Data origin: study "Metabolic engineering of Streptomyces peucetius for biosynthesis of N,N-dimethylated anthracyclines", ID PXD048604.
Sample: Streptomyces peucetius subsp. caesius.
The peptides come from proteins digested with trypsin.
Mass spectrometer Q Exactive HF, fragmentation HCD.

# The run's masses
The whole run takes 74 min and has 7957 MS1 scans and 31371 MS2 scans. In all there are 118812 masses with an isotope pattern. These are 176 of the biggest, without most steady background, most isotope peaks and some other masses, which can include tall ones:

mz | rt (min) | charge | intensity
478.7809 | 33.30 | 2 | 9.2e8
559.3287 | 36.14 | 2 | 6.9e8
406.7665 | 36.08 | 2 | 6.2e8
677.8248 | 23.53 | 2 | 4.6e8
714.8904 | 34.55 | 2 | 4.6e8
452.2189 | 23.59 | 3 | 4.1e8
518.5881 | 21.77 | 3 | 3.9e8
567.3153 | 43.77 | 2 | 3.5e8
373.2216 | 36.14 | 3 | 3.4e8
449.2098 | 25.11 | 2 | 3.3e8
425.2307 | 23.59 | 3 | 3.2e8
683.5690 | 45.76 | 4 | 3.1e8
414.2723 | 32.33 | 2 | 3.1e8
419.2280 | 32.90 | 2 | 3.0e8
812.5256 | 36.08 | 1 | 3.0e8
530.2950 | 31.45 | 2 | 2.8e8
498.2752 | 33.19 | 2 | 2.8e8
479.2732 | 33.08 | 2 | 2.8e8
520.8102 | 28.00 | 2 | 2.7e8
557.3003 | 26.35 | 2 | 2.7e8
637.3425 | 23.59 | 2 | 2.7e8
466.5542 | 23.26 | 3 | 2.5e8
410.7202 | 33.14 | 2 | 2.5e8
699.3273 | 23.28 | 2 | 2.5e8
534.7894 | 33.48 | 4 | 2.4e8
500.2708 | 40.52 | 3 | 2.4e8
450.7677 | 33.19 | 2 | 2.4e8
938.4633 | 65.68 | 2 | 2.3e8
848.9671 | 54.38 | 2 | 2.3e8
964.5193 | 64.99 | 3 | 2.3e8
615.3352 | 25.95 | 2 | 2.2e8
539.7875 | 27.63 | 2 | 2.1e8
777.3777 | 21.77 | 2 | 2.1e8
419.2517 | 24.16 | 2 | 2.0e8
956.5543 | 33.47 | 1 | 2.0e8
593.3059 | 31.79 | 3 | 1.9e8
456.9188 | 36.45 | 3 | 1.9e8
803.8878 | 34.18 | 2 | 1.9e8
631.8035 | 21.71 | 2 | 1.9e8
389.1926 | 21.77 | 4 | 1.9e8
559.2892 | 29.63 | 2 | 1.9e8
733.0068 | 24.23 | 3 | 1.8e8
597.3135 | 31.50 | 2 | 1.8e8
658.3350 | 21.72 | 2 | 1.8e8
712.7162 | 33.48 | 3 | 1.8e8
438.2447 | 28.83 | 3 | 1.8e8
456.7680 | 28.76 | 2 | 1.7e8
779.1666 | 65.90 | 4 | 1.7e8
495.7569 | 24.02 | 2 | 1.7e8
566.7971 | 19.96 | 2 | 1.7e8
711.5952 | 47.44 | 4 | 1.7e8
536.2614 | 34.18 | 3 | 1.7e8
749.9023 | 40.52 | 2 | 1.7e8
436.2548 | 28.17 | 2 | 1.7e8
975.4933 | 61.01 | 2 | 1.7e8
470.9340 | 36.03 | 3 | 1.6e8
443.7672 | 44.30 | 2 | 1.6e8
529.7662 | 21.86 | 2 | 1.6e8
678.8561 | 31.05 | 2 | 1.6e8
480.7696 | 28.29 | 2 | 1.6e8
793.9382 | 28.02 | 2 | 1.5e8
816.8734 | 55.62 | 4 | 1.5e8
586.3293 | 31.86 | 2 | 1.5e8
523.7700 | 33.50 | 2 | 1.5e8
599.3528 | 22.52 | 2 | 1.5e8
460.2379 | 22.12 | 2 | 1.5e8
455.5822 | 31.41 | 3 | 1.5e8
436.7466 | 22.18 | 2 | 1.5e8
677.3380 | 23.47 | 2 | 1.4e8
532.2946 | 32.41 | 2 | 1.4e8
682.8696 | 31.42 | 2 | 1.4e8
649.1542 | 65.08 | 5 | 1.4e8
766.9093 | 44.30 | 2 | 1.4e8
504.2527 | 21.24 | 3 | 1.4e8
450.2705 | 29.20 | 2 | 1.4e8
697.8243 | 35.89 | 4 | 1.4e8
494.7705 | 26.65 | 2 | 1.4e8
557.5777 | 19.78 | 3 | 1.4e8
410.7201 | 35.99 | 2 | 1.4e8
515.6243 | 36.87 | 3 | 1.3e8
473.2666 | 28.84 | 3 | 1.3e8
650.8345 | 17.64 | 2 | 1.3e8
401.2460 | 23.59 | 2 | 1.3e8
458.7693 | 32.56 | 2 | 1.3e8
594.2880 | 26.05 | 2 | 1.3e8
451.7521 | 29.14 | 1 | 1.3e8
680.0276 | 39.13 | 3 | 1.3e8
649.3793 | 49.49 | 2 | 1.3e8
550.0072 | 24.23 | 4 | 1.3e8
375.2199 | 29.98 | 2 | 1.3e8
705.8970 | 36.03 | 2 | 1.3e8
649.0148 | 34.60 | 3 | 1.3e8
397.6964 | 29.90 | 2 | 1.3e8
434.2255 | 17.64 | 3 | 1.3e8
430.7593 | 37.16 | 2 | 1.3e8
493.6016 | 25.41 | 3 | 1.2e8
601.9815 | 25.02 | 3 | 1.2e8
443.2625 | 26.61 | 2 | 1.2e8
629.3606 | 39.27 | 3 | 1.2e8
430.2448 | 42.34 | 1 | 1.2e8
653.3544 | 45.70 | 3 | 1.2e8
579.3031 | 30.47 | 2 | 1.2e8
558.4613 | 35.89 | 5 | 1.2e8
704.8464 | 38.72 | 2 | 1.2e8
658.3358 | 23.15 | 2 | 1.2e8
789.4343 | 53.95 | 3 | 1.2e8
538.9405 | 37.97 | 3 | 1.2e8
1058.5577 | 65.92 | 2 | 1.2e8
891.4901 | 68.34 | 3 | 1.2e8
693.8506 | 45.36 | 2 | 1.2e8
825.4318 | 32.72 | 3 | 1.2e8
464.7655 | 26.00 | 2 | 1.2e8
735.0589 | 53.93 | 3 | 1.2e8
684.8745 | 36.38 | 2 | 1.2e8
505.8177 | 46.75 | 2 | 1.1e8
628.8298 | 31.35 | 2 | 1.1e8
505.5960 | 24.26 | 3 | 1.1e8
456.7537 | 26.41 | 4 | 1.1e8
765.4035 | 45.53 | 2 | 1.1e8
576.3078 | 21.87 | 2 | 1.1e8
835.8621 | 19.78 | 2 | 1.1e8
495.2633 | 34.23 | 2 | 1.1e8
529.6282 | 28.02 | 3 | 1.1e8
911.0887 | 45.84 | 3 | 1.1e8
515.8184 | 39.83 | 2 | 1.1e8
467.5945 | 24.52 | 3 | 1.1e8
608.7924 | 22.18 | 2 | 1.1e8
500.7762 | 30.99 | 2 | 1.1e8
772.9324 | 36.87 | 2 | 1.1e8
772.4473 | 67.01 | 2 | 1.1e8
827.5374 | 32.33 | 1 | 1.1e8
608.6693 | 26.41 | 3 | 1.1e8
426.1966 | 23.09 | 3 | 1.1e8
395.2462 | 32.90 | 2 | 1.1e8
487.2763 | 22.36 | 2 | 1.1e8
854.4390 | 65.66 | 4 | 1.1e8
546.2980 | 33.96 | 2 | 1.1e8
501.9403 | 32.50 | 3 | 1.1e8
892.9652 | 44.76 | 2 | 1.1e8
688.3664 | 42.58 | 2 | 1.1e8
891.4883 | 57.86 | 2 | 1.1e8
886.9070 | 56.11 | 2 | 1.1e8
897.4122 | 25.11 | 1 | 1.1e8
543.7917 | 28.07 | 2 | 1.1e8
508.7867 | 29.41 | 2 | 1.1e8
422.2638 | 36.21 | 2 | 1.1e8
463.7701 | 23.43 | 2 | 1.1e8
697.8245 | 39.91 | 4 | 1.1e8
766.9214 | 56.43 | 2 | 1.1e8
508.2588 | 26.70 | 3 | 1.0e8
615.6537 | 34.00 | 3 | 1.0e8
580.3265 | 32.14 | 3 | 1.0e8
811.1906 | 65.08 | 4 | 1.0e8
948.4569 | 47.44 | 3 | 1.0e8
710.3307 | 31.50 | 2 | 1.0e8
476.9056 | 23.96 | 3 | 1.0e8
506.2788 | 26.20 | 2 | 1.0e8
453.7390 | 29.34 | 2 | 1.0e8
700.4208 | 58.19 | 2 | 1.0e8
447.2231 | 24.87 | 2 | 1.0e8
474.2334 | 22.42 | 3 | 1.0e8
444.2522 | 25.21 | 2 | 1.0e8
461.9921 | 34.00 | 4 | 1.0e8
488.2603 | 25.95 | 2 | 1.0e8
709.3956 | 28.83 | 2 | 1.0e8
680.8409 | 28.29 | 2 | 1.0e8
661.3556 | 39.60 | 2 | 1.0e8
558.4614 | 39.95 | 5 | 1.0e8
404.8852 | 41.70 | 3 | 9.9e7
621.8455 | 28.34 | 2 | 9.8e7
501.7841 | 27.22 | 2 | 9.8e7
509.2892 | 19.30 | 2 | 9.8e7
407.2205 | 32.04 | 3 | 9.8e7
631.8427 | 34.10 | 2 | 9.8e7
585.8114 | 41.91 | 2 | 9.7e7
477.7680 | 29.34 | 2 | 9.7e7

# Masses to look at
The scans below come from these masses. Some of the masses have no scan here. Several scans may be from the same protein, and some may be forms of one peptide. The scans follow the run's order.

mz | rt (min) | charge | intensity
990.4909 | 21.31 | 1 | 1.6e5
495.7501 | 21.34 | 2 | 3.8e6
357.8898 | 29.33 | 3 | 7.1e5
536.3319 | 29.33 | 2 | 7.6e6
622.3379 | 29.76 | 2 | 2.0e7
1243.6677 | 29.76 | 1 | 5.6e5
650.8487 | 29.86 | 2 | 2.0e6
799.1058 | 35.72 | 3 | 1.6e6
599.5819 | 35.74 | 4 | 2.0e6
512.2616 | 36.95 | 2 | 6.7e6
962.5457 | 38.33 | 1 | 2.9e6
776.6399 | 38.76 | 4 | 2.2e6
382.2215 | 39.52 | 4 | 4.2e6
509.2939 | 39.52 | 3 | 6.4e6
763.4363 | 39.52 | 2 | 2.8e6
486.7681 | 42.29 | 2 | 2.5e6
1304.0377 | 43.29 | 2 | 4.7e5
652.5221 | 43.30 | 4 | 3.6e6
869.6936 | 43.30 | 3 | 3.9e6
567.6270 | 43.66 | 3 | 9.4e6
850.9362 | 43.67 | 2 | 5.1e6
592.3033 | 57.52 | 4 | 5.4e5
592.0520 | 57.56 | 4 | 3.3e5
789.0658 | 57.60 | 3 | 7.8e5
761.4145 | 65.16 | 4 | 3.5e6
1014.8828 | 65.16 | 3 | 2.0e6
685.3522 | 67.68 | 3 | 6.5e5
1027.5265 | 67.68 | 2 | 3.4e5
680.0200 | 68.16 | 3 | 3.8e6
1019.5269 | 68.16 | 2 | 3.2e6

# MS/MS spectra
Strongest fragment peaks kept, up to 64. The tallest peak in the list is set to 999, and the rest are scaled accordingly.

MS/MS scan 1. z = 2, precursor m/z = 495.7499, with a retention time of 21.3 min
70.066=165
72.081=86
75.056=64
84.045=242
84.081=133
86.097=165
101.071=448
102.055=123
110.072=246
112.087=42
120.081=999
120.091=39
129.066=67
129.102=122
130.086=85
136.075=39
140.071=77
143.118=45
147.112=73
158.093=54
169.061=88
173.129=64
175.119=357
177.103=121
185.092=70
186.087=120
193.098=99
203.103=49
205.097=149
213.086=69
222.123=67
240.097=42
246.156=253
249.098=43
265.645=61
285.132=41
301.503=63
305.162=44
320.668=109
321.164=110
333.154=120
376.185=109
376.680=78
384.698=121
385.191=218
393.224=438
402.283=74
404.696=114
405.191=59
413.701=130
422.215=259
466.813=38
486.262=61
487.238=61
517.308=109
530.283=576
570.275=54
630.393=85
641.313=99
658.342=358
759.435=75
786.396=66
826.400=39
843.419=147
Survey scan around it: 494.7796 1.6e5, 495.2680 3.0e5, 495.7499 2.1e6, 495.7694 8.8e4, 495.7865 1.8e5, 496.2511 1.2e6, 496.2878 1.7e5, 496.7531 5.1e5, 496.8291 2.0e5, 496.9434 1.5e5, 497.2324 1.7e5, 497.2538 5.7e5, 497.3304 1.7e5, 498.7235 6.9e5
First choice: FGQQHFAR (0.99)
From: Lactose phosphotransferase system repressor (OGH68_01955, A0ABY6I247)
Fragment assignments: 84.045: imm(Q-NH3); 101.071: imm(Q); 110.072: imm(H); 112.087: imm(R-NH3); 120.081: imm(F); 158.093: y1-NH3+; 175.119: y1+; 177.103: a2+; 186.087: int(GQ); 205.097: b2+; 246.156: y2+; 265.645: y4++; 305.162: a3+; 321.164: y5-NH3++; 333.154: b3+; 385.191: y6-NH3++; 393.224: y3+; 413.701: y7-NH3++; 422.215: y7++; 487.238: p-NH3++; 530.283: y4+; 641.313: y5-NH3+; 658.342: y5+; 786.396: y6+; 826.400: y7-NH3+; 843.419: y7+
Likely interfering peptide: ETELDRVK (2+, m/z 495.27): 147.112: y1+; 402.283: y3+; 517.308: y4+; 630.393: y5+; 759.435: y6+

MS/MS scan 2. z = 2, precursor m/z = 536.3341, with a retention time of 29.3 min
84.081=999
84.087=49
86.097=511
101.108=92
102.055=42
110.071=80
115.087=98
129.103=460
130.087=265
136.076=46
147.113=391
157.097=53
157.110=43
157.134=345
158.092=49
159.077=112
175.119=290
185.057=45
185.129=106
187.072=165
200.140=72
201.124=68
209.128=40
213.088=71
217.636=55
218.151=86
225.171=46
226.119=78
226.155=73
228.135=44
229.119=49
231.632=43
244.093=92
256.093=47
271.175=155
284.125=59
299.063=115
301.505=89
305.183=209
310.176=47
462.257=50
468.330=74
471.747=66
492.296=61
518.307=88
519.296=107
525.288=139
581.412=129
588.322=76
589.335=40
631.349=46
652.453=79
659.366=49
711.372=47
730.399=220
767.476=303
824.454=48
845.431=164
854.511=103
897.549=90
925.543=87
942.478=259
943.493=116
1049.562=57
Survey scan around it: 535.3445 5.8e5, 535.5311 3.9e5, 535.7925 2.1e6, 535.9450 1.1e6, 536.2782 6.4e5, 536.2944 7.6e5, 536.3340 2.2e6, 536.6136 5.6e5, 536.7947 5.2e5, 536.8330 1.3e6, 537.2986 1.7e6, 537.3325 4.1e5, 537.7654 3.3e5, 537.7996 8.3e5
First choice: RVVLLADSAK (0.99)
From: Lactose phosphotransferase system repressor (OGH68_01955, A0ABY6I247)
Fragment assignments: 84.081: imm(K-NH3); 86.097: imm(L/I); 101.108: imm(K); 129.103: y1-H2O+; 130.087: y1-NH3+; 147.113: y1+; 200.140: y2-H2O+; 201.124: y2-NH3+; 218.151: y2+; 305.183: y3+; 468.330: b4+; 581.412: b5+; 652.453: b6+; 767.476: b7+; 854.511: b8+; 897.549: y9-H2O+; 925.543: b9+

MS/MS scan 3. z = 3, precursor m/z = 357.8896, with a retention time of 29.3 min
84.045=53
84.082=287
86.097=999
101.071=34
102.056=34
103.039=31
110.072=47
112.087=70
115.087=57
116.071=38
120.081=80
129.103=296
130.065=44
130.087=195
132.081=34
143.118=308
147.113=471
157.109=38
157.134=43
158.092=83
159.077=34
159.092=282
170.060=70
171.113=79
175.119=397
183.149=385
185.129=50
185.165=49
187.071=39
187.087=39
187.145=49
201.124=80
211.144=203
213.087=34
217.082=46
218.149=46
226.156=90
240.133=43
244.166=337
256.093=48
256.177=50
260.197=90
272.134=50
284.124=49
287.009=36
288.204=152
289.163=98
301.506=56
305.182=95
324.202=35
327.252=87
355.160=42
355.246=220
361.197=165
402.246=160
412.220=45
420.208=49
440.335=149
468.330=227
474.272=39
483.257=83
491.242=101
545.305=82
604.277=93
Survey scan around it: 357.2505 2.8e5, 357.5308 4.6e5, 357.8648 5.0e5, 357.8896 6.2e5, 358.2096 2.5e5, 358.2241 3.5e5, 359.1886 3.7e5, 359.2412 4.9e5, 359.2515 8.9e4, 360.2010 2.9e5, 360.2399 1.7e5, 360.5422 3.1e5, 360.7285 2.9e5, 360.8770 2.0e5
Same neutral mass as scan 2, at another charge and at about the same time. The peaks in common include that scan's b4+, y1+, y2+ and y3+.
First choice: RVVLLADSAK (0.99)
From: Lactose phosphotransferase system repressor (OGH68_01955, A0ABY6I247)
Fragment assignments: 84.082: imm(K-NH3); 86.097: imm(L/I); 112.087: imm(R-NH3); 120.081: b2-NH3++; 129.103: y1-H2O+; 130.087: y1-NH3+; 147.113: y1+; 201.124: y2-NH3+; 218.149: y2+; 226.156: b4-NH3++; 256.177: b2+; 305.182: y3+; 327.252: a3+; 355.246: b3+; 420.208: y4+; 440.335: a4+; 468.330: b4+; 491.242: y5+

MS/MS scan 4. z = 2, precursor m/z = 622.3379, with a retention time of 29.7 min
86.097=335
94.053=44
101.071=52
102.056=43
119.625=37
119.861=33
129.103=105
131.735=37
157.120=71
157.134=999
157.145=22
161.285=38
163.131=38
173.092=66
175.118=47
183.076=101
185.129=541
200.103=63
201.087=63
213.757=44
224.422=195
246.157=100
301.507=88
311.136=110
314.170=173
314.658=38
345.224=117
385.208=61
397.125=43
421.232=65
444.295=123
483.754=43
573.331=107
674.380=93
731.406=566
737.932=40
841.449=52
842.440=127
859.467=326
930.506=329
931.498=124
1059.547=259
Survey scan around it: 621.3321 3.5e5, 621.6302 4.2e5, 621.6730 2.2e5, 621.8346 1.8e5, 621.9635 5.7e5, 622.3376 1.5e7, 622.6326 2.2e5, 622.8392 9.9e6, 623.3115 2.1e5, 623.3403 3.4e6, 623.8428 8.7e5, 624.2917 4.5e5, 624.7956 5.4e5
First choice: AIEAQGTEVVRA (0.99)
From: Lactose phosphotransferase system repressor (OGH68_01955, A0ABY6I247)
Fragment assignments: 86.097: imm(L/I); 101.071: imm(Q); 102.056: imm(E); 157.134: a2+; 173.092: int(EA-CO); 183.076: int(EA-H2O); 185.129: b2+; 200.103: int(AQ); 201.087: int(EA); 246.157: y2+; 314.170: b3+; 345.224: y3+; 385.208: b4+; 421.232: y8-H2O++; 444.295: y4+; 573.331: y5+; 674.380: y6+; 731.406: y7+; 841.449: y8-H2O+; 842.440: y8-NH3+; 859.467: y8+; 930.506: y9+; 1059.547: y10+

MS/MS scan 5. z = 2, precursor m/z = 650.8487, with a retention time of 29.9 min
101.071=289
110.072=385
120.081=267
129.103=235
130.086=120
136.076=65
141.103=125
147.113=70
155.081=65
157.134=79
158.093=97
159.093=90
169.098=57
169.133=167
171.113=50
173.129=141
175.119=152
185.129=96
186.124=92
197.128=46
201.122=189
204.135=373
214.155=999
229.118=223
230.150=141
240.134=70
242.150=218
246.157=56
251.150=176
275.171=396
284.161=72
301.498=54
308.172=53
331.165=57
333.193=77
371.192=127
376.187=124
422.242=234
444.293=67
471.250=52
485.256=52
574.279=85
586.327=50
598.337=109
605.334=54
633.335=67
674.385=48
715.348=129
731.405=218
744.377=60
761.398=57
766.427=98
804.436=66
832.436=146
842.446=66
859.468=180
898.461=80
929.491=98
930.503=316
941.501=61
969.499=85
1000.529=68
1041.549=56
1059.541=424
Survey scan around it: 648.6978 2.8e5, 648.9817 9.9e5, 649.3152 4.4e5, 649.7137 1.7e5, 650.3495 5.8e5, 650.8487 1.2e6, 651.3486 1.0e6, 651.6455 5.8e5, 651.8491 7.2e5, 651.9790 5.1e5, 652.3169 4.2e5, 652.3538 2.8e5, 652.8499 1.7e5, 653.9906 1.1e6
Against scan 4, the neutral mass is about 57.02 Da heavier. The peaks in common include that scan's y2+, y4+, y6+, y7+, y8+, y9+ and y10+. Shifted by that mass: that scan's b2+ to 242.150, b3+ to 371.192.
First choice: (cam)-AIEAQGTEVVRA (0.55); or another sequence or form (0.45)
From: Lactose phosphotransferase system repressor (OGH68_01955, A0ABY6I247), if the peptide is right
Fragment assignments: 101.071: a1+; 214.155: a2+; 242.150: b2+; 246.157: y2+; 371.192: b3+; 444.293: y4+; 674.385: y6+; 731.405: y7+; 842.446: y8-NH3+; 859.468: y8+; 930.503: y9+; 1041.549: y10-H2O+; 1059.541: y10+

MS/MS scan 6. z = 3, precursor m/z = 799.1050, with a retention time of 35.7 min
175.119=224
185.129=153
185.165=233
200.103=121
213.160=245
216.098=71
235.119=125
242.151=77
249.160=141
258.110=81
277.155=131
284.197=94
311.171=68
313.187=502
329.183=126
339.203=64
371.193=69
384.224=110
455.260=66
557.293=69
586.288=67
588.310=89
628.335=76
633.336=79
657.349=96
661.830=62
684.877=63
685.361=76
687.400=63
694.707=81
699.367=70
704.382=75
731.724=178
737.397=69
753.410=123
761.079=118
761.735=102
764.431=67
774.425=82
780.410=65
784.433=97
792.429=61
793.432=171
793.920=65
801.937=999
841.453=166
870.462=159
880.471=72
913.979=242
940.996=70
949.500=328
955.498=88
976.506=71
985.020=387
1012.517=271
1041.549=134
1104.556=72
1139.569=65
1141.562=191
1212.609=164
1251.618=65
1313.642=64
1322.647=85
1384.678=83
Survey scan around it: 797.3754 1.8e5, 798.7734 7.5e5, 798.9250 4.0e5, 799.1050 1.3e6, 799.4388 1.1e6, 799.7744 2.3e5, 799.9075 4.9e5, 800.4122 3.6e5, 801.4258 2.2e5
First choice: IAQLAASHPHLVC(cam)VPIRGNANR with an M+1 precursor (0.99)
Fragment assignments: 175.119: y1+; 185.129: b2+; 185.165: int(LV-CO); 200.103: int(AQ); 213.160: int(LV); 235.119: int(HP); 242.151: int(QL); 313.187: b3+; 384.224: int(AQLA); 628.335: y11++; 684.877: y12++; 694.707: y19+++; 737.397: y20+++; 753.410: y13++; 761.079: y21+++; 774.425: b8-H2O+; 792.429: b8+; 793.432: y14-NH3++; 801.937: y14++; 870.462: y15++; 880.471: y8-NH3+; 913.979: y16++; 940.996: y17-NH3++; 949.500: y17++; 976.506: y18-NH3++; 985.020: y18++; 1041.549: y19++; 1139.569: y10-NH3+

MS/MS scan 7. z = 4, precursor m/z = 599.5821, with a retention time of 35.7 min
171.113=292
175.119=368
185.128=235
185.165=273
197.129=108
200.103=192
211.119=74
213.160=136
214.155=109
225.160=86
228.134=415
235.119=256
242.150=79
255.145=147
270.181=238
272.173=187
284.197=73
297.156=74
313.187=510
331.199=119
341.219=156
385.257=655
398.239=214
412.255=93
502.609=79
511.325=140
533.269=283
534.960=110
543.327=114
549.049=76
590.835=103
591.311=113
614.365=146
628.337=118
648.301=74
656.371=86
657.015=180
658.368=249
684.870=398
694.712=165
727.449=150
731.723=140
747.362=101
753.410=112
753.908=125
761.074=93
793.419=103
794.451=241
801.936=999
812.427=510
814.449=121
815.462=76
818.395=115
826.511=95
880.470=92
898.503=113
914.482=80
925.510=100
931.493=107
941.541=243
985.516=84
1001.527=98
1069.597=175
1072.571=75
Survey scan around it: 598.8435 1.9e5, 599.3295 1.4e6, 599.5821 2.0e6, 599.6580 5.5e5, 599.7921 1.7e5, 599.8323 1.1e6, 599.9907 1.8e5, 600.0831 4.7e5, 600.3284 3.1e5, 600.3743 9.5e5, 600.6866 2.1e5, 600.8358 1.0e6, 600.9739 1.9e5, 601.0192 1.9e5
First choice: IAQLAASHPHLVC(cam)VPIRGNANR with an M+1 precursor (0.90)
Fragment assignments: 175.119: y1+; 185.128: b2+; 313.187: b3+; 502.609: y13+++; 534.960: y14+++; 628.337: y11++; 657.015: y18+++; 694.712: y19+++; 753.410: y13++; 753.908: y13++ isotope; 761.074: y21+++; 793.419: y14-NH3++; 801.936: y14++; 880.470: y8-NH3+

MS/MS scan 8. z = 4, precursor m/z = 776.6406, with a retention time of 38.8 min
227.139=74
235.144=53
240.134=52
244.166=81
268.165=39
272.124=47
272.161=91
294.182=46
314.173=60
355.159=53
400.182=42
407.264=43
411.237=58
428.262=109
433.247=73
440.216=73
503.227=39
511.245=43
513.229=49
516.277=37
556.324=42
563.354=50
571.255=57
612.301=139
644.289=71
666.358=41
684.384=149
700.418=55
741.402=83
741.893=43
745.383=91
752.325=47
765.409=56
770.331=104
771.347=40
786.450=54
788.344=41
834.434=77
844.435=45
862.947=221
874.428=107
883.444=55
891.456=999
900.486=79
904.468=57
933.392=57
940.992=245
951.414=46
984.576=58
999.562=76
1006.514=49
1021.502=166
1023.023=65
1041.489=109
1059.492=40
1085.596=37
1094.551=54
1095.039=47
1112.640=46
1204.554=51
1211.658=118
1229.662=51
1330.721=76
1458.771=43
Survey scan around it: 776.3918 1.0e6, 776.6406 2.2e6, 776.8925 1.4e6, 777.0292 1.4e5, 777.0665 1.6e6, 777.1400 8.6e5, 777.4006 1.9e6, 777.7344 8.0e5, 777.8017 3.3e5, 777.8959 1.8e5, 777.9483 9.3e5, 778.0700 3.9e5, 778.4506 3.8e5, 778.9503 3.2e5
First choice: TAVPTTGTADGSYVGGGQDRPPLYGQQPGVR with an M+1 precursor (0.90)
Fragment assignments: 244.166: a3+; 268.165: int(AVP); 272.161: b3+; 411.237: y4-NH3+; 428.262: y4+; 556.324: y5+; 684.384: y6+; 741.402: y7+; 741.893: y13++; 834.434: y15++; 862.947: y16++; 891.456: y17++; 904.468: y8+; 940.992: y18++; 1041.489: b12-H2O+; 1059.492: b12+; 1094.551: y21++; 1204.554: b13-H2O+; 1211.658: y11+

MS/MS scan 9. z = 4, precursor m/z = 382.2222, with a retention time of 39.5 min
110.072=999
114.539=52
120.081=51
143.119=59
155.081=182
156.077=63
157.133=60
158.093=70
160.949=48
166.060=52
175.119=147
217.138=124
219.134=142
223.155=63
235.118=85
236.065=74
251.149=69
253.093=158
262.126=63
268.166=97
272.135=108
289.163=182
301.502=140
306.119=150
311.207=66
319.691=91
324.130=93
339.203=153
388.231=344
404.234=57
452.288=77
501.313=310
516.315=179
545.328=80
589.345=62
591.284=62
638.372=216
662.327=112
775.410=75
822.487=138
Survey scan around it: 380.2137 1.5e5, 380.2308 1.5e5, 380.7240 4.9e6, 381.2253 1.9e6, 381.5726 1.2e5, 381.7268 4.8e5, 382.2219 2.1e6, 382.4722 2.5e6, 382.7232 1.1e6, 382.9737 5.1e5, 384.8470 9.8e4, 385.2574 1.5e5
First choice: LADHPGIALHLVGGR (0.99)
From: Lactose phosphotransferase system repressor (OGH68_01955, A0ABY6I247)
Fragment assignments: 110.072: imm(H); 155.081: int(PG); 157.133: a2+; 158.093: y1-NH3+; 175.119: y1+; 223.155: int(LH-CO); 235.118: int(HP); 251.149: int(LH); 253.093: int(DH); 268.166: int(PGI); 272.135: y3-NH3+; 289.163: y3+; 319.691: y6++; 324.130: int(ADH); 339.203: int(PGIA); 388.231: y4+; 452.288: int(PGIAL); 501.313: y5+; 545.328: y11++; 589.345: int(PGIALH); 591.284: b6+; 638.372: y6+; 775.410: b8+; 822.487: y8+

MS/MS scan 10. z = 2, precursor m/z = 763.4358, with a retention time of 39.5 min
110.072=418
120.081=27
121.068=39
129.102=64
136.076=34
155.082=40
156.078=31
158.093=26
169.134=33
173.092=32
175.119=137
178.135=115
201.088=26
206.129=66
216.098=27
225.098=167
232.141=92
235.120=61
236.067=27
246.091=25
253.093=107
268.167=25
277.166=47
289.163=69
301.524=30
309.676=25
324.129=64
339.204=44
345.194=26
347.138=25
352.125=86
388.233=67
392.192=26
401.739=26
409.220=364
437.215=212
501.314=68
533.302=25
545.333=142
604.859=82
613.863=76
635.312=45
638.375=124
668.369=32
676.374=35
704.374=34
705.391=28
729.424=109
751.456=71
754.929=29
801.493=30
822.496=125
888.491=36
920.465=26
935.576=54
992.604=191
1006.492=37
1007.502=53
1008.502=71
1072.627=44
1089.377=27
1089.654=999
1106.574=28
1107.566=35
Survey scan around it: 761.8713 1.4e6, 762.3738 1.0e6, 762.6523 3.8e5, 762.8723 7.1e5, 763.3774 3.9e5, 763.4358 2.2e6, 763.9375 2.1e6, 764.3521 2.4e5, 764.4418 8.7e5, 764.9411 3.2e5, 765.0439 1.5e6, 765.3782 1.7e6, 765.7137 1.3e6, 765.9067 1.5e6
Same neutral mass as scan 9, in a different charge state and at about the same time. Recurring here: that scan's y1+, y3+, y4+, y5+, y6+, y8+ and y11++.
First choice: LADHPGIALHLVGGR (0.99)
From: Lactose phosphotransferase system repressor (OGH68_01955, A0ABY6I247)
Fragment assignments: 110.072: imm(H); 155.082: int(PG); 158.093: y1-NH3+; 175.119: y1+; 225.098: int(DH-CO); 232.141: y2+; 235.120: int(HP); 253.093: int(DH); 268.167: int(PGI); 289.163: y3+; 324.129: int(ADH); 339.204: int(PGIA); 388.233: y4+; 409.220: a4+; 437.215: b4+; 501.314: y5+; 545.333: y11++; 613.863: y12++; 638.375: y6+; 676.374: b14++; 704.374: b7+; 751.456: y7+; 754.929: p-NH3++; 822.496: y8+; 888.491: b9+; 935.576: y9+; 992.604: y10+; 1072.627: y11-NH3+; 1089.654: y11+

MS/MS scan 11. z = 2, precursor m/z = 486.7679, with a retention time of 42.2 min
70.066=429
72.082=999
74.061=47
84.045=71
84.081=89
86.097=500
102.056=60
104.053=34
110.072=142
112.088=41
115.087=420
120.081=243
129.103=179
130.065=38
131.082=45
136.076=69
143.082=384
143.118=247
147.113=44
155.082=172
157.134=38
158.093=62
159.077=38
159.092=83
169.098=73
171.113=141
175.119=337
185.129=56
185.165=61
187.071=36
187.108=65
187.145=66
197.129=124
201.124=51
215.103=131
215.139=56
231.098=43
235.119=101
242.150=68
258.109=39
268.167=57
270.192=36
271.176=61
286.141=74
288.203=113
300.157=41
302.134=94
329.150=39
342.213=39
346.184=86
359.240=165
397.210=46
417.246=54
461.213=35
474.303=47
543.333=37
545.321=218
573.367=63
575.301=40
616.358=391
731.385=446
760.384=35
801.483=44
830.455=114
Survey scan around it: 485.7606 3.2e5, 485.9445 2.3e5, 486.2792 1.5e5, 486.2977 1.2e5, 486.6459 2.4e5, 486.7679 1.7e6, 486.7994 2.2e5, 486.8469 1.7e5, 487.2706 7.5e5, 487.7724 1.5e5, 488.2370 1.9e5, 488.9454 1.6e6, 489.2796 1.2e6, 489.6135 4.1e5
First choice: AAVDAWALR (0.99)
From: Lactose phosphotransferase system repressor (OGH68_01955, A0ABY6I247)
Fragment assignments: 72.082: imm(V); 86.097: imm(L/I); 112.088: imm(R-NH3); 115.087: a2+; 143.082: b2+; 143.118: int(AV-CO); 157.134: int(AL-CO); 158.093: y1-NH3+; 159.077: int(DA-CO); 159.092: imm(W); 171.113: int(AV); 175.119: y1+; 185.129: int(AL); 187.071: int(DA); 187.108: int(VD-CO); 215.103: int(VD); 242.150: b3+; 270.192: y2-H2O+; 271.176: y2-NH3+; 286.141: int(AVD); 288.203: y2+; 342.213: y3-NH3+; 359.240: y3+; 545.321: y4+; 616.358: y5+; 731.385: y6+; 830.455: y7+

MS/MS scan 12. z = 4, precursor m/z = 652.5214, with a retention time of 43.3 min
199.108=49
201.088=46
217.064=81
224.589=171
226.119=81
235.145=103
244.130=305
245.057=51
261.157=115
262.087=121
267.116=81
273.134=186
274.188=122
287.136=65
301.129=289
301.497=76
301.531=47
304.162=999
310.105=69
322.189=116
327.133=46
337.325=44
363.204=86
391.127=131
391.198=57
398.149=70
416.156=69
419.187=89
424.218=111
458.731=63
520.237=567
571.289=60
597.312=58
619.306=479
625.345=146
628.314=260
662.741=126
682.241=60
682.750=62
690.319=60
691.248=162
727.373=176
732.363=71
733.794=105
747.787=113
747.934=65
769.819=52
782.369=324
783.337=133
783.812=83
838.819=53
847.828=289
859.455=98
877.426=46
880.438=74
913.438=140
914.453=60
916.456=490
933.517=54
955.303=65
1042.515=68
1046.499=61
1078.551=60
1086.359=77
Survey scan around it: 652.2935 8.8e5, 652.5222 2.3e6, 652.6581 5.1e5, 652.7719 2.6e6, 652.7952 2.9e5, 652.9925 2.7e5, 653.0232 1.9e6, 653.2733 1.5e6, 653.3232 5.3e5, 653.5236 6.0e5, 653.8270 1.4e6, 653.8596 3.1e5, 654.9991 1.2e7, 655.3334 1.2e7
First choice: HYDC(cam)SYEMHTGLAEMYVTDER (0.99)
Fragment assignments: 201.088: int(AE); 273.134: a2+; 287.136: y2-NH3+; 301.129: b2+; 304.162: y2+; 398.149: b3-H2O+; 416.156: b3+; 419.187: y3+; 520.237: y4+; 619.306: y5+; 662.741: b10++; 682.241: b11-H2O++; 691.248: b11++; 747.787: b12++; 782.369: y6+; 838.819: b14-H2O++; 847.828: b14++; 1086.359: b8+

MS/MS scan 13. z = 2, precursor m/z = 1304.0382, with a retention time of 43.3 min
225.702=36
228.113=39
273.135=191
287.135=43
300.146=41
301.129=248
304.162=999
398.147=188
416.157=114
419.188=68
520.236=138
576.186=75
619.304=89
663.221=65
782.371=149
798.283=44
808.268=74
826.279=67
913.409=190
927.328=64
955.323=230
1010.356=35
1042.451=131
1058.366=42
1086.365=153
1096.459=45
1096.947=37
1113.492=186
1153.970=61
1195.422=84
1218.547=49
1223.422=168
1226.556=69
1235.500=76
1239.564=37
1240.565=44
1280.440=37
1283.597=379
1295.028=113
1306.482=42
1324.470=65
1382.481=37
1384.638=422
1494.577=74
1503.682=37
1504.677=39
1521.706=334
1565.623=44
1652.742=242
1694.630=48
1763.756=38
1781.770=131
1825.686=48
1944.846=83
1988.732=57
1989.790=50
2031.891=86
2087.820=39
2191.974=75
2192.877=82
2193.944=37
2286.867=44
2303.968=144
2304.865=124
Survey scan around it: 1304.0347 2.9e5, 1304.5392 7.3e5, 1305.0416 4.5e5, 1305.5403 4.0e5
Same neutral mass as scan 12, in a different charge state and at about the same time. The peaks in common include scan 12's b2+, b3+, b8+, y2+, y3+, y4+, y5+ and y6+.
First choice: HYDC(cam)SYEMHTGLAEMYVTDER (0.99)
Fragment assignments: 273.135: a2+; 287.135: y2-NH3+; 301.129: b2+; 304.162: y2+; 398.147: b3-H2O+; 416.157: b3+; 419.188: y3+; 520.236: y4+; 576.186: b4+; 619.304: y5+; 663.221: b5+; 782.371: y6+; 798.283: a6+; 808.268: b6-H2O+; 826.279: b6+; 913.409: y7+; 927.328: a7+; 955.323: b7+; 1042.451: y8+; 1058.366: a8+; 1086.365: b8+; 1096.459: y18++; 1113.492: y9+; 1153.970: y19++; 1195.422: a9+; 1223.422: b9+; 1235.500: y20++; 1283.597: y11+; 1295.028: p-H2O++; 1324.470: b10+; 1384.638: y12+; 1494.577: b12+; 1503.682: y13-H2O+; 1504.677: y13-NH3+; 1521.706: y13+; 1565.623: b13+; 1652.742: y14+; 1763.756: y15-H2O+; 1781.770: y15+; 1825.686: b15+; 1944.846: y16+; 2031.891: y17+; 2087.820: b17+

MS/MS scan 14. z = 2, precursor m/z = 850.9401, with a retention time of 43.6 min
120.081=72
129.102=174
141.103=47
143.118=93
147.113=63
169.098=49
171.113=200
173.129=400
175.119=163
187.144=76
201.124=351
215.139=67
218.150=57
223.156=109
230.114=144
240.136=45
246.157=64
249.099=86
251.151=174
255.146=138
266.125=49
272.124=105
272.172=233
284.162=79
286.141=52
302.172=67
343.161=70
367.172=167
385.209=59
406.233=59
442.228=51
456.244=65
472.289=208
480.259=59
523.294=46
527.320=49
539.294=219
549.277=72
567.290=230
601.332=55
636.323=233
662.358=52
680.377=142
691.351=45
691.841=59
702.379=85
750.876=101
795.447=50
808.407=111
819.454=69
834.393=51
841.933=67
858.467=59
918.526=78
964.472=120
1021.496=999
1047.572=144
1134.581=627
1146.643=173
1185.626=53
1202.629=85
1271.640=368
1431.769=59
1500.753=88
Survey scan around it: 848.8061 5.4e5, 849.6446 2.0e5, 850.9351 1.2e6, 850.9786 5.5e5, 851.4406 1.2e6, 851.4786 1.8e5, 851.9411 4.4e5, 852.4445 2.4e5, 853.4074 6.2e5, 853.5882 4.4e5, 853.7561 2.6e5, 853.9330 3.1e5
First choice: TVTQHLGDFTESLPR (0.99)
Fragment assignments: 120.081: imm(F); 143.118: int(LG-CO); 171.113: int(LG); 173.129: a2+; 175.119: y1+; 201.124: b2+; 223.156: int(HL-CO); 230.114: int(TQ); 251.151: int(HL); 255.146: y2-NH3+; 266.125: int(QH); 272.172: y2+; 284.162: b3-H2O+; 286.141: int(LGD); 302.172: b3+; 367.172: int(TQH); 472.289: y4+; 480.259: int(TQHL); 539.294: a5+; 549.277: b5-H2O+; 567.290: b5+; 601.332: y5+; 636.323: y11++; 662.358: b6-H2O+; 680.377: b6+; 691.351: y12-H2O++; 691.841: y12-NH3++; 702.379: y6+; 750.876: y13++; 841.933: p-H2O++; 964.472: y8+; 1021.496: y9+; 1134.581: y10+; 1271.640: y11+; 1500.753: y13+

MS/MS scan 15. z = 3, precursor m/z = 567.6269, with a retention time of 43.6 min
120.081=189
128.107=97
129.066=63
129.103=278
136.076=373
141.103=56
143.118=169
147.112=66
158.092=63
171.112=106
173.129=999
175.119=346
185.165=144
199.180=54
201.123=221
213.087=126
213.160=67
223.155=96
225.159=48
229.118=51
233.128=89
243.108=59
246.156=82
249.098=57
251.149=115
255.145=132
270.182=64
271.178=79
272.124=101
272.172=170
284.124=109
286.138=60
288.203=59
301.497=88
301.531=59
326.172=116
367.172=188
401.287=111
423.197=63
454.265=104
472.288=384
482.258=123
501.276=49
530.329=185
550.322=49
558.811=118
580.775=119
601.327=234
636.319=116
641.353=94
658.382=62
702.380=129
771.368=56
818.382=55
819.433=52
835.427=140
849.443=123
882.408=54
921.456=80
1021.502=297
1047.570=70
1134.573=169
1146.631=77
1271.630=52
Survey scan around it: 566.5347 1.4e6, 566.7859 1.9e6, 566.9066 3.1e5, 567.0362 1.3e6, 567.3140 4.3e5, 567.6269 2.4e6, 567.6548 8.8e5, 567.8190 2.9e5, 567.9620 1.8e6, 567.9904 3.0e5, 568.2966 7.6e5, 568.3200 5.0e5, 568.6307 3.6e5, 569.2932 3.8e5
The same neutral mass as scan 14, in a different charge state and at about the same time. Recurring here: scan 14's y2+, y4+, y5+, y6+, y9+, y10+, y11+ and y11++.
First choice: TVTQHLGDFTESLPR (0.99)
Fragment assignments: 120.081: imm(F); 143.118: int(LG-CO); 158.092: y1-NH3+; 171.112: int(LG); 173.129: a2+; 175.119: y1+; 201.123: b2+; 223.155: int(HL-CO); 251.149: int(HL); 255.145: y2-NH3+; 272.172: y2+; 286.138: int(LGD); 367.172: int(TQH); 423.197: int(HLGD); 472.288: y4+; 601.327: y5+; 636.319: y11++; 702.380: y6+; 849.443: y7+; 1021.502: y9+; 1134.573: y10+; 1271.630: y11+

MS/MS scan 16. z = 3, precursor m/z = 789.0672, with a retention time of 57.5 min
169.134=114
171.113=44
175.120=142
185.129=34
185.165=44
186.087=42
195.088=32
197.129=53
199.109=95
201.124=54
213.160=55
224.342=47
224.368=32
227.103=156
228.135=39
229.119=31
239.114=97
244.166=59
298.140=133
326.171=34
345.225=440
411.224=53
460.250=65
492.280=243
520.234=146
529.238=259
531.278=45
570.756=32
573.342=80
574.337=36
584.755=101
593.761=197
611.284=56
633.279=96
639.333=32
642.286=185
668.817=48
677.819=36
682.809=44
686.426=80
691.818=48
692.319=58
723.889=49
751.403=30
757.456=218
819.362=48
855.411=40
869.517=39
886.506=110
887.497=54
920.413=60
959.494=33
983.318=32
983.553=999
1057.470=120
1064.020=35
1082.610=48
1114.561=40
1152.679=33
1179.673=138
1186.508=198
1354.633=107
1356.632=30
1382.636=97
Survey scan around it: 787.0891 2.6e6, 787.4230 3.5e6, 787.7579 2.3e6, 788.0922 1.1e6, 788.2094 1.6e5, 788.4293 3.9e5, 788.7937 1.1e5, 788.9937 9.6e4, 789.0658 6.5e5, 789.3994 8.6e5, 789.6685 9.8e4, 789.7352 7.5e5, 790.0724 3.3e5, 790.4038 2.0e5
First choice: HTSREPFSDEPVPEALLDGLR (0.99)
Fragment assignments: 169.134: int(PV-CO); 171.113: int(GL); 175.120: y1+; 185.129: int(AL); 197.129: int(PV); 199.109: int(EP-CO); 201.124: int(LD-CO); 227.103: int(EP); 229.119: int(LD); 239.114: b2+; 298.140: int(PEA); 326.171: int(EPV); 345.225: y3+; 411.224: int(PEAL); 460.250: y4+; 492.280: y9++; 520.234: b9-H2O++; 529.238: b9++; 573.342: y5+; 584.755: b10-H2O++; 593.761: b10++; 611.284: b5+; 633.279: b11-H2O++; 639.333: int(PEALLD); 642.286: b11++; 682.809: b12-H2O++; 686.426: y6+; 691.818: b12++; 692.319: b12++ isotope; 757.456: y7+; 855.411: b7+; 886.506: y8+; 983.553: y9+; 1057.470: b9+; 1082.610: y10+; 1114.561: y20++; 1179.673: y11+; 1186.508: b10+; 1354.633: a12+; 1382.636: b12+

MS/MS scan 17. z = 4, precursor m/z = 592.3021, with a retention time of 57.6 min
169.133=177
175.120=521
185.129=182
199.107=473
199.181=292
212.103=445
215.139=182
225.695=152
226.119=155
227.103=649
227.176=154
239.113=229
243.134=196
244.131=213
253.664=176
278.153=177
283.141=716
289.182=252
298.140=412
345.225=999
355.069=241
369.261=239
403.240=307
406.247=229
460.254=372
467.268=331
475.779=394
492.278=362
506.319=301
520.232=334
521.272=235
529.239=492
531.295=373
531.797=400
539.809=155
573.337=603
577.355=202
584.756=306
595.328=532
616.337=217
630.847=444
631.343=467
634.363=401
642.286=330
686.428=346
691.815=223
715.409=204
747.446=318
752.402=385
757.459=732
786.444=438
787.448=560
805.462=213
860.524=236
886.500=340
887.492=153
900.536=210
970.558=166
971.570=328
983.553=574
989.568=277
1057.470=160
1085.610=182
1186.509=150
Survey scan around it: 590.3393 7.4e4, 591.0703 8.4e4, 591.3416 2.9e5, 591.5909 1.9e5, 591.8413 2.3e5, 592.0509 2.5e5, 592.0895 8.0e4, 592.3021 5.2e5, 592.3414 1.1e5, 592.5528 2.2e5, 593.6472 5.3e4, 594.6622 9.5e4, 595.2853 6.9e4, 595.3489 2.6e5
First choice: HTSREPFSDEPVPEALLDGLR with an M+1 precursor (0.99)
Fragment assignments: 175.120: y1+; 239.113: b2+; 298.140: int(PEA); 345.225: y3+; 460.254: y4+; 492.278: y9++; 520.232: b9-H2O++; 529.239: b9++; 573.337: y5+; 584.756: b10-H2O++; 642.286: b11++; 686.428: y6+; 691.815: b12++; 757.459: y7+; 886.500: y8+; 983.553: y9+; 1057.470: b9+; 1186.509: b10+

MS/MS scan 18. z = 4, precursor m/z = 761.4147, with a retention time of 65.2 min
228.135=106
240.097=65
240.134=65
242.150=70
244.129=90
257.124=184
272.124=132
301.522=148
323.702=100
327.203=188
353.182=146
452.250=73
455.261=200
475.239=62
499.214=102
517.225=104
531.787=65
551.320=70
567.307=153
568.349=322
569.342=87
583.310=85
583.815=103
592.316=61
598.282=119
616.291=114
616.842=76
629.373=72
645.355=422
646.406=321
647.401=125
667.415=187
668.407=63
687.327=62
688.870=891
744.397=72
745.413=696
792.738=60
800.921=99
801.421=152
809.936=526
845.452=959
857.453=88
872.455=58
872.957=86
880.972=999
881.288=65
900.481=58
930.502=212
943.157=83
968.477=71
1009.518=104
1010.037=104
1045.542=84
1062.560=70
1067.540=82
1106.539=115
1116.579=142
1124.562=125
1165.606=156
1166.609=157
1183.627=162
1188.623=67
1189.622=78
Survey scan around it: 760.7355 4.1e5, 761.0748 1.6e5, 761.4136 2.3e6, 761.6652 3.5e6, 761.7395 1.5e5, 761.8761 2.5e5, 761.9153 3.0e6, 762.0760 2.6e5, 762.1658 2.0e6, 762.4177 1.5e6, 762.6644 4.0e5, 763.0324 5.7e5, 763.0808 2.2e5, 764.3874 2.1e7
First choice: VVQQIVKDDGTVAAEISGVAGMLDLTTRR (0.99)
Fragment assignments: 228.135: int(VQ); 242.150: int(QI); 244.129: int(KD); 257.124: int(QQ); 272.124: int(AAE); 323.702: y5++; 327.203: b3+; 455.261: b4+; 531.787: y9++; 551.320: b5-NH3+; 567.307: y10++; 568.349: b5+; 583.310: b11-H2O++; 583.815: b11-NH3++; 592.316: b11++; 616.842: y11++; 629.373: y5-NH3+; 645.355: y12++; 646.406: y5+; 667.415: b6+; 688.870: y13++; 744.397: y6-NH3+; 745.413: y14++; 792.738: y23+++; 800.921: y15-H2O++; 801.421: y15-NH3++; 809.936: y15++; 845.452: y16++; 872.455: y17-NH3++; 872.957: y17-NH3++ isotope; 880.972: y17++; 930.502: y18++; 1045.542: y9-NH3+; 1062.560: y9+; 1116.579: y10-NH3+; 1124.562: y22++; 1165.606: b11-H2O+; 1166.609: b11-NH3+; 1183.627: b11+; 1188.623: y23++

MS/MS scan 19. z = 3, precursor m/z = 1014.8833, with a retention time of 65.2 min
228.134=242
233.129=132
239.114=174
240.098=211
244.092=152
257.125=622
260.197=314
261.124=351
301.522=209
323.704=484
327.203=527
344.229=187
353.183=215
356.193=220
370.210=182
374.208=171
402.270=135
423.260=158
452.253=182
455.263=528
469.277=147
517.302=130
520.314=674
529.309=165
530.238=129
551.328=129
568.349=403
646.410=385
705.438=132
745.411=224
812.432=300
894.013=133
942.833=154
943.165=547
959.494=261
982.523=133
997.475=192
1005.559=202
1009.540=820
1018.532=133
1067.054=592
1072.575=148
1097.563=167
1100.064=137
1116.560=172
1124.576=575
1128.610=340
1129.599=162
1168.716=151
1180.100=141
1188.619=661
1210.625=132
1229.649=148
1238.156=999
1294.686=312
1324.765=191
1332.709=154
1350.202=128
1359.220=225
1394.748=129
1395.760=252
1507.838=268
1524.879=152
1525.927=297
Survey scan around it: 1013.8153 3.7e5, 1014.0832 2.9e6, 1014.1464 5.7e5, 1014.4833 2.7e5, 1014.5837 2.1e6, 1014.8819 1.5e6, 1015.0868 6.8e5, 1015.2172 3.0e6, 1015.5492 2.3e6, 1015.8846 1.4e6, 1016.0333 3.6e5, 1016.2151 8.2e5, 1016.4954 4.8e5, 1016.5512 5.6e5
The same neutral mass as scan 18, at another charge and at about the same time. Recurring here: scan 18's b3+, b4+, b5+, y5+, y5++, y14++, y22++ and y23++.
First choice: VVQQIVKDDGTVAAEISGVAGMLDLTTRR (0.90)
Fragment assignments: 228.134: int(VQ); 257.125: int(QQ); 323.704: y5++; 327.203: b3+; 356.193: int(VQQ); 370.210: int(QQI); 455.263: b4+; 469.277: int(VQQI); 551.328: b5-NH3+; 568.349: b5+; 646.410: y5+; 745.411: y14++; 982.523: b20-NH3++; 1005.559: y8+; 1009.540: y20++; 1067.054: y21++; 1124.576: y22++; 1180.100: y23-NH3++; 1188.619: y23++; 1229.649: y24-NH3++; 1238.156: y24++; 1294.686: y25++; 1350.202: y26-NH3++

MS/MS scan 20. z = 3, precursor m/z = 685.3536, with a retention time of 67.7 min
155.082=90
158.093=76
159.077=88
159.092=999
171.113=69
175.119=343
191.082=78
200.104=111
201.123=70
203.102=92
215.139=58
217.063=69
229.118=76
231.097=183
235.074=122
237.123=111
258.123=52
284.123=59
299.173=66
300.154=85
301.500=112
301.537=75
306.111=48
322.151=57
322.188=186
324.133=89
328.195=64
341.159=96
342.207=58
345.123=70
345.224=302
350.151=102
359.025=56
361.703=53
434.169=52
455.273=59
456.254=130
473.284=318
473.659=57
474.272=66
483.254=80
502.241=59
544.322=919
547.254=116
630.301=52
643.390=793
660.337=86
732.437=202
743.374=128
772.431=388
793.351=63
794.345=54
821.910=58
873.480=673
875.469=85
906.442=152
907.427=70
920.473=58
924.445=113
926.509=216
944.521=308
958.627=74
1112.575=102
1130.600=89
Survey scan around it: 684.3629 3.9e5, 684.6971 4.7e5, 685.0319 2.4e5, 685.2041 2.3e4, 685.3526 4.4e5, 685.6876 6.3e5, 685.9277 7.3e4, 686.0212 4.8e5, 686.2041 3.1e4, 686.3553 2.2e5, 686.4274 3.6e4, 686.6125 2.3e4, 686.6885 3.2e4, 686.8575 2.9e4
First choice: AGASM(ox)ILTYWATEVAQGLR (0.99)
Fragment assignments: 158.093: y1-NH3+; 159.077: int(AS); 159.092: imm(W); 171.113: int(VA); 175.119: y1+; 200.104: b3+; 201.123: int(EV-CO); 203.102: int(TE-CO); 215.139: int(LT); 217.063: int(SM(ox)-H2O); 229.118: int(EV); 231.097: int(TE); 235.074: int(SM(ox)); 258.123: int(WA); 299.173: int(VAQ); 300.154: int(EVA); 306.111: int(ASM(ox)); 328.195: y3-NH3+; 345.224: y3+; 350.151: int(YW); 434.169: b5+; 455.273: y4-H2O+; 456.254: y4-NH3+; 473.284: y4+; 483.254: b6-CH4SO+; 544.322: y5+; 547.254: b6+; 643.390: y6+; 660.337: b7+; 743.374: b8-H2O+; 772.431: y7+; 873.480: y8+; 875.469: y15-H2O++; 906.442: b9-H2O+; 924.445: b9+; 926.509: y9-H2O+; 944.521: y9+; 1112.575: y10-H2O+; 1130.600: y10+

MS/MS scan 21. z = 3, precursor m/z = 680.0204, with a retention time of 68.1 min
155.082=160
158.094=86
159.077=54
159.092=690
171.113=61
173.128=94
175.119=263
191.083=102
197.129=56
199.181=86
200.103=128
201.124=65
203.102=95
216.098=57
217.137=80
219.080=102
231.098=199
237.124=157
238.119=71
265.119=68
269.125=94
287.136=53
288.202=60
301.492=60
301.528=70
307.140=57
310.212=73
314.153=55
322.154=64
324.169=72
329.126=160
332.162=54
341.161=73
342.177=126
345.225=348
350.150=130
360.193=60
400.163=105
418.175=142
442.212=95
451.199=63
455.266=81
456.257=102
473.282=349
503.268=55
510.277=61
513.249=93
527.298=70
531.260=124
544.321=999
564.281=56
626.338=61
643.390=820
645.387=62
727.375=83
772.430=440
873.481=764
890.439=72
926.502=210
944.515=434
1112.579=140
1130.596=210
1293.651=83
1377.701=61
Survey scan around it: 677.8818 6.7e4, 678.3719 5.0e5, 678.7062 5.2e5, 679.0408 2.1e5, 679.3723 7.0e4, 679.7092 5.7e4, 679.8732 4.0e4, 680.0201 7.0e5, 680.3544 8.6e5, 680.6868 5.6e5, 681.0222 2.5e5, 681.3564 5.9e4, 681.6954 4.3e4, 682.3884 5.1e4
Against scan 20, the neutral mass is about 16.00 Da lighter. The peaks in common include that scan's y3+, y4+, y5+, y6+, y7+, y8+, y9+ and y10+. Shifted by that mass: that scan's b5+ to 418.175, b6+ to 531.260.
First choice: AGASMILTYWATEVAQGLR (0.99)
Fragment assignments: 158.094: y1-NH3+; 159.077: int(AS); 159.092: imm(W); 171.113: int(VA); 175.119: y1+; 191.083: int(SM-CO); 200.103: b3+; 203.102: int(TE-CO); 216.098: int(GAS); 219.080: int(SM); 231.098: int(TE); 237.124: int(TY-CO); 265.119: int(TY); 269.125: b4-H2O+; 287.136: b4+; 288.202: y2+; 314.153: int(SMI-H2O); 322.154: int(YW-CO); 332.162: int(SMI); 345.225: y3+; 350.150: int(YW); 400.163: b5-H2O+; 418.175: b5+; 451.199: int(TYW); 456.257: y4-NH3+; 473.282: y4+; 503.268: a6+; 513.249: b6-H2O+; 527.298: y5-NH3+; 531.260: b6+; 544.321: y5+; 564.281: int(LTYW); 626.338: b7-H2O+; 643.390: y6+; 727.375: b8-H2O+; 772.430: y7+; 873.481: y8+; 890.439: b9-H2O+; 926.502: y9-H2O+; 944.515: y9+; 1112.579: y10-H2O+; 1130.596: y10+; 1293.651: y11+

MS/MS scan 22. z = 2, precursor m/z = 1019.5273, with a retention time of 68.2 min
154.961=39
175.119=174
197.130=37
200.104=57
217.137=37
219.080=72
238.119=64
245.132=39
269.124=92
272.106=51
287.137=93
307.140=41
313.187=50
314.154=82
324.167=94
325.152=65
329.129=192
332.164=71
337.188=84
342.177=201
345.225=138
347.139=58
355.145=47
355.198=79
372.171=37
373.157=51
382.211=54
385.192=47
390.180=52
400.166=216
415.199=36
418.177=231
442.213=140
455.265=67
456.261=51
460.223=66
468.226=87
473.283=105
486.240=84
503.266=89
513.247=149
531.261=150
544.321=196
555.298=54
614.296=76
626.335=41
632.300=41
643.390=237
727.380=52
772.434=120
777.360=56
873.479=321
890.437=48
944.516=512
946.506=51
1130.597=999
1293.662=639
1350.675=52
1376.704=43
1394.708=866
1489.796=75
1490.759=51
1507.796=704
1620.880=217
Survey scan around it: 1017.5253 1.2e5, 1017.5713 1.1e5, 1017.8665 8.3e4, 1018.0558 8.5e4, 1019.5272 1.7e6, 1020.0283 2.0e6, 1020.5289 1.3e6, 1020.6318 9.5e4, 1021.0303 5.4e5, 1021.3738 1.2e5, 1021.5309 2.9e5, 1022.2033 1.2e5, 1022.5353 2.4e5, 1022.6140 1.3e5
The same neutral mass as scan 21, at another charge and at about the same time. Shared peaks include scan 21's y4+, y5+, y6+, y7+, y8+, y9+, y10+ and y11+.
First choice: AGASMILTYWATEVAQGLR (0.99)
Fragment assignments: 175.119: y1+; 200.104: b3+; 217.137: int(MI-CO); 219.080: int(SM); 245.132: int(MI); 269.124: b4-H2O+; 287.137: b4+; 314.154: int(SMI-H2O); 332.164: int(SMI); 345.225: y3+; 347.139: int(GASM); 390.180: a5+; 400.166: b5-H2O+; 418.177: b5+; 456.261: y4-NH3+; 473.283: y4+; 503.266: a6+; 513.247: b6-H2O+; 531.261: b6+; 544.321: y5+; 626.335: b7-H2O+; 643.390: y6+; 727.380: b8-H2O+; 772.434: y7+; 873.479: y8+; 944.516: y9+; 1130.597: y10+; 1293.662: y11+; 1376.704: y12-H2O+; 1394.708: y12+; 1489.796: y13-H2O+; 1490.759: y13-NH3+; 1507.796: y13+; 1620.880: y14+

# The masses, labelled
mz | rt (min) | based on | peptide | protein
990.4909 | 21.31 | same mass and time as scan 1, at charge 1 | FGQQHFAR | Lactose phosphotransferase system repressor (A0ABY6I247)
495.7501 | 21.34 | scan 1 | FGQQHFAR | Lactose phosphotransferase system repressor (A0ABY6I247)
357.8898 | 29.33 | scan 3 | RVVLLADSAK | Lactose phosphotransferase system repressor (A0ABY6I247)
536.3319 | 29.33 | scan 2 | RVVLLADSAK | Lactose phosphotransferase system repressor (A0ABY6I247)
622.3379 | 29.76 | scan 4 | AIEAQGTEVVRA | Lactose phosphotransferase system repressor (A0ABY6I247)
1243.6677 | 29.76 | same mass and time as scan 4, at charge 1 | AIEAQGTEVVRA | Lactose phosphotransferase system repressor (A0ABY6I247)
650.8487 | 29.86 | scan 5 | (cam)-AIEAQGTEVVRA (uncertain) | Lactose phosphotransferase system repressor (A0ABY6I247), if the peptide is right
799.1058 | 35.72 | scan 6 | IAQLAASHPHLVC(cam)VPIRGNANR with an M+1 precursor | -
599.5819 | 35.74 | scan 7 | IAQLAASHPHLVC(cam)VPIRGNANR with an M+1 precursor | -
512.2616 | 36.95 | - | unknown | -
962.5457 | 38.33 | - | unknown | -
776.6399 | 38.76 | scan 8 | TAVPTTGTADGSYVGGGQDRPPLYGQQPGVR with an M+1 precursor | -
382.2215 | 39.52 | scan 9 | LADHPGIALHLVGGR | Lactose phosphotransferase system repressor (A0ABY6I247)
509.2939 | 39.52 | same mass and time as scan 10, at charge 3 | LADHPGIALHLVGGR | Lactose phosphotransferase system repressor (A0ABY6I247)
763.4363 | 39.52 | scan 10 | LADHPGIALHLVGGR | Lactose phosphotransferase system repressor (A0ABY6I247)
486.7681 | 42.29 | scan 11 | AAVDAWALR | Lactose phosphotransferase system repressor (A0ABY6I247)
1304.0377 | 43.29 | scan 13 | HYDC(cam)SYEMHTGLAEMYVTDER | -
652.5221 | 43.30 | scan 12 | HYDC(cam)SYEMHTGLAEMYVTDER | -
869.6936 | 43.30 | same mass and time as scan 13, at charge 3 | HYDC(cam)SYEMHTGLAEMYVTDER | -
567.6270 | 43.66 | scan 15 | TVTQHLGDFTESLPR | -
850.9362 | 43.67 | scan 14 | TVTQHLGDFTESLPR | -
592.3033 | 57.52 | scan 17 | HTSREPFSDEPVPEALLDGLR with an M+1 precursor | -
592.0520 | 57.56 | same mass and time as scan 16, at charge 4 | HTSREPFSDEPVPEALLDGLR | -
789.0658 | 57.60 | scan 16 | HTSREPFSDEPVPEALLDGLR | -
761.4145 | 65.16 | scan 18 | VVQQIVKDDGTVAAEISGVAGMLDLTTRR | -
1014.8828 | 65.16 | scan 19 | VVQQIVKDDGTVAAEISGVAGMLDLTTRR | -
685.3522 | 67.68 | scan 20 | AGASM(ox)ILTYWATEVAQGLR | -
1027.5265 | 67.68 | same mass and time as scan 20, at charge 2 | AGASM(ox)ILTYWATEVAQGLR | -
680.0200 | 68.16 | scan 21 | AGASMILTYWATEVAQGLR | -
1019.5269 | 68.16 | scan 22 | AGASMILTYWATEVAQGLR | -

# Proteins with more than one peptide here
- Scans 1, 2, 3, 4, 9, 10 and 11: 5 peptides of Lactose phosphotransferase system repressor (OGH68_01955, A0ABY6I247). These scans cover residues 130-144, 151-159, 202-219 and 242-253 of its 253 residues. Scan 5 may belong here too.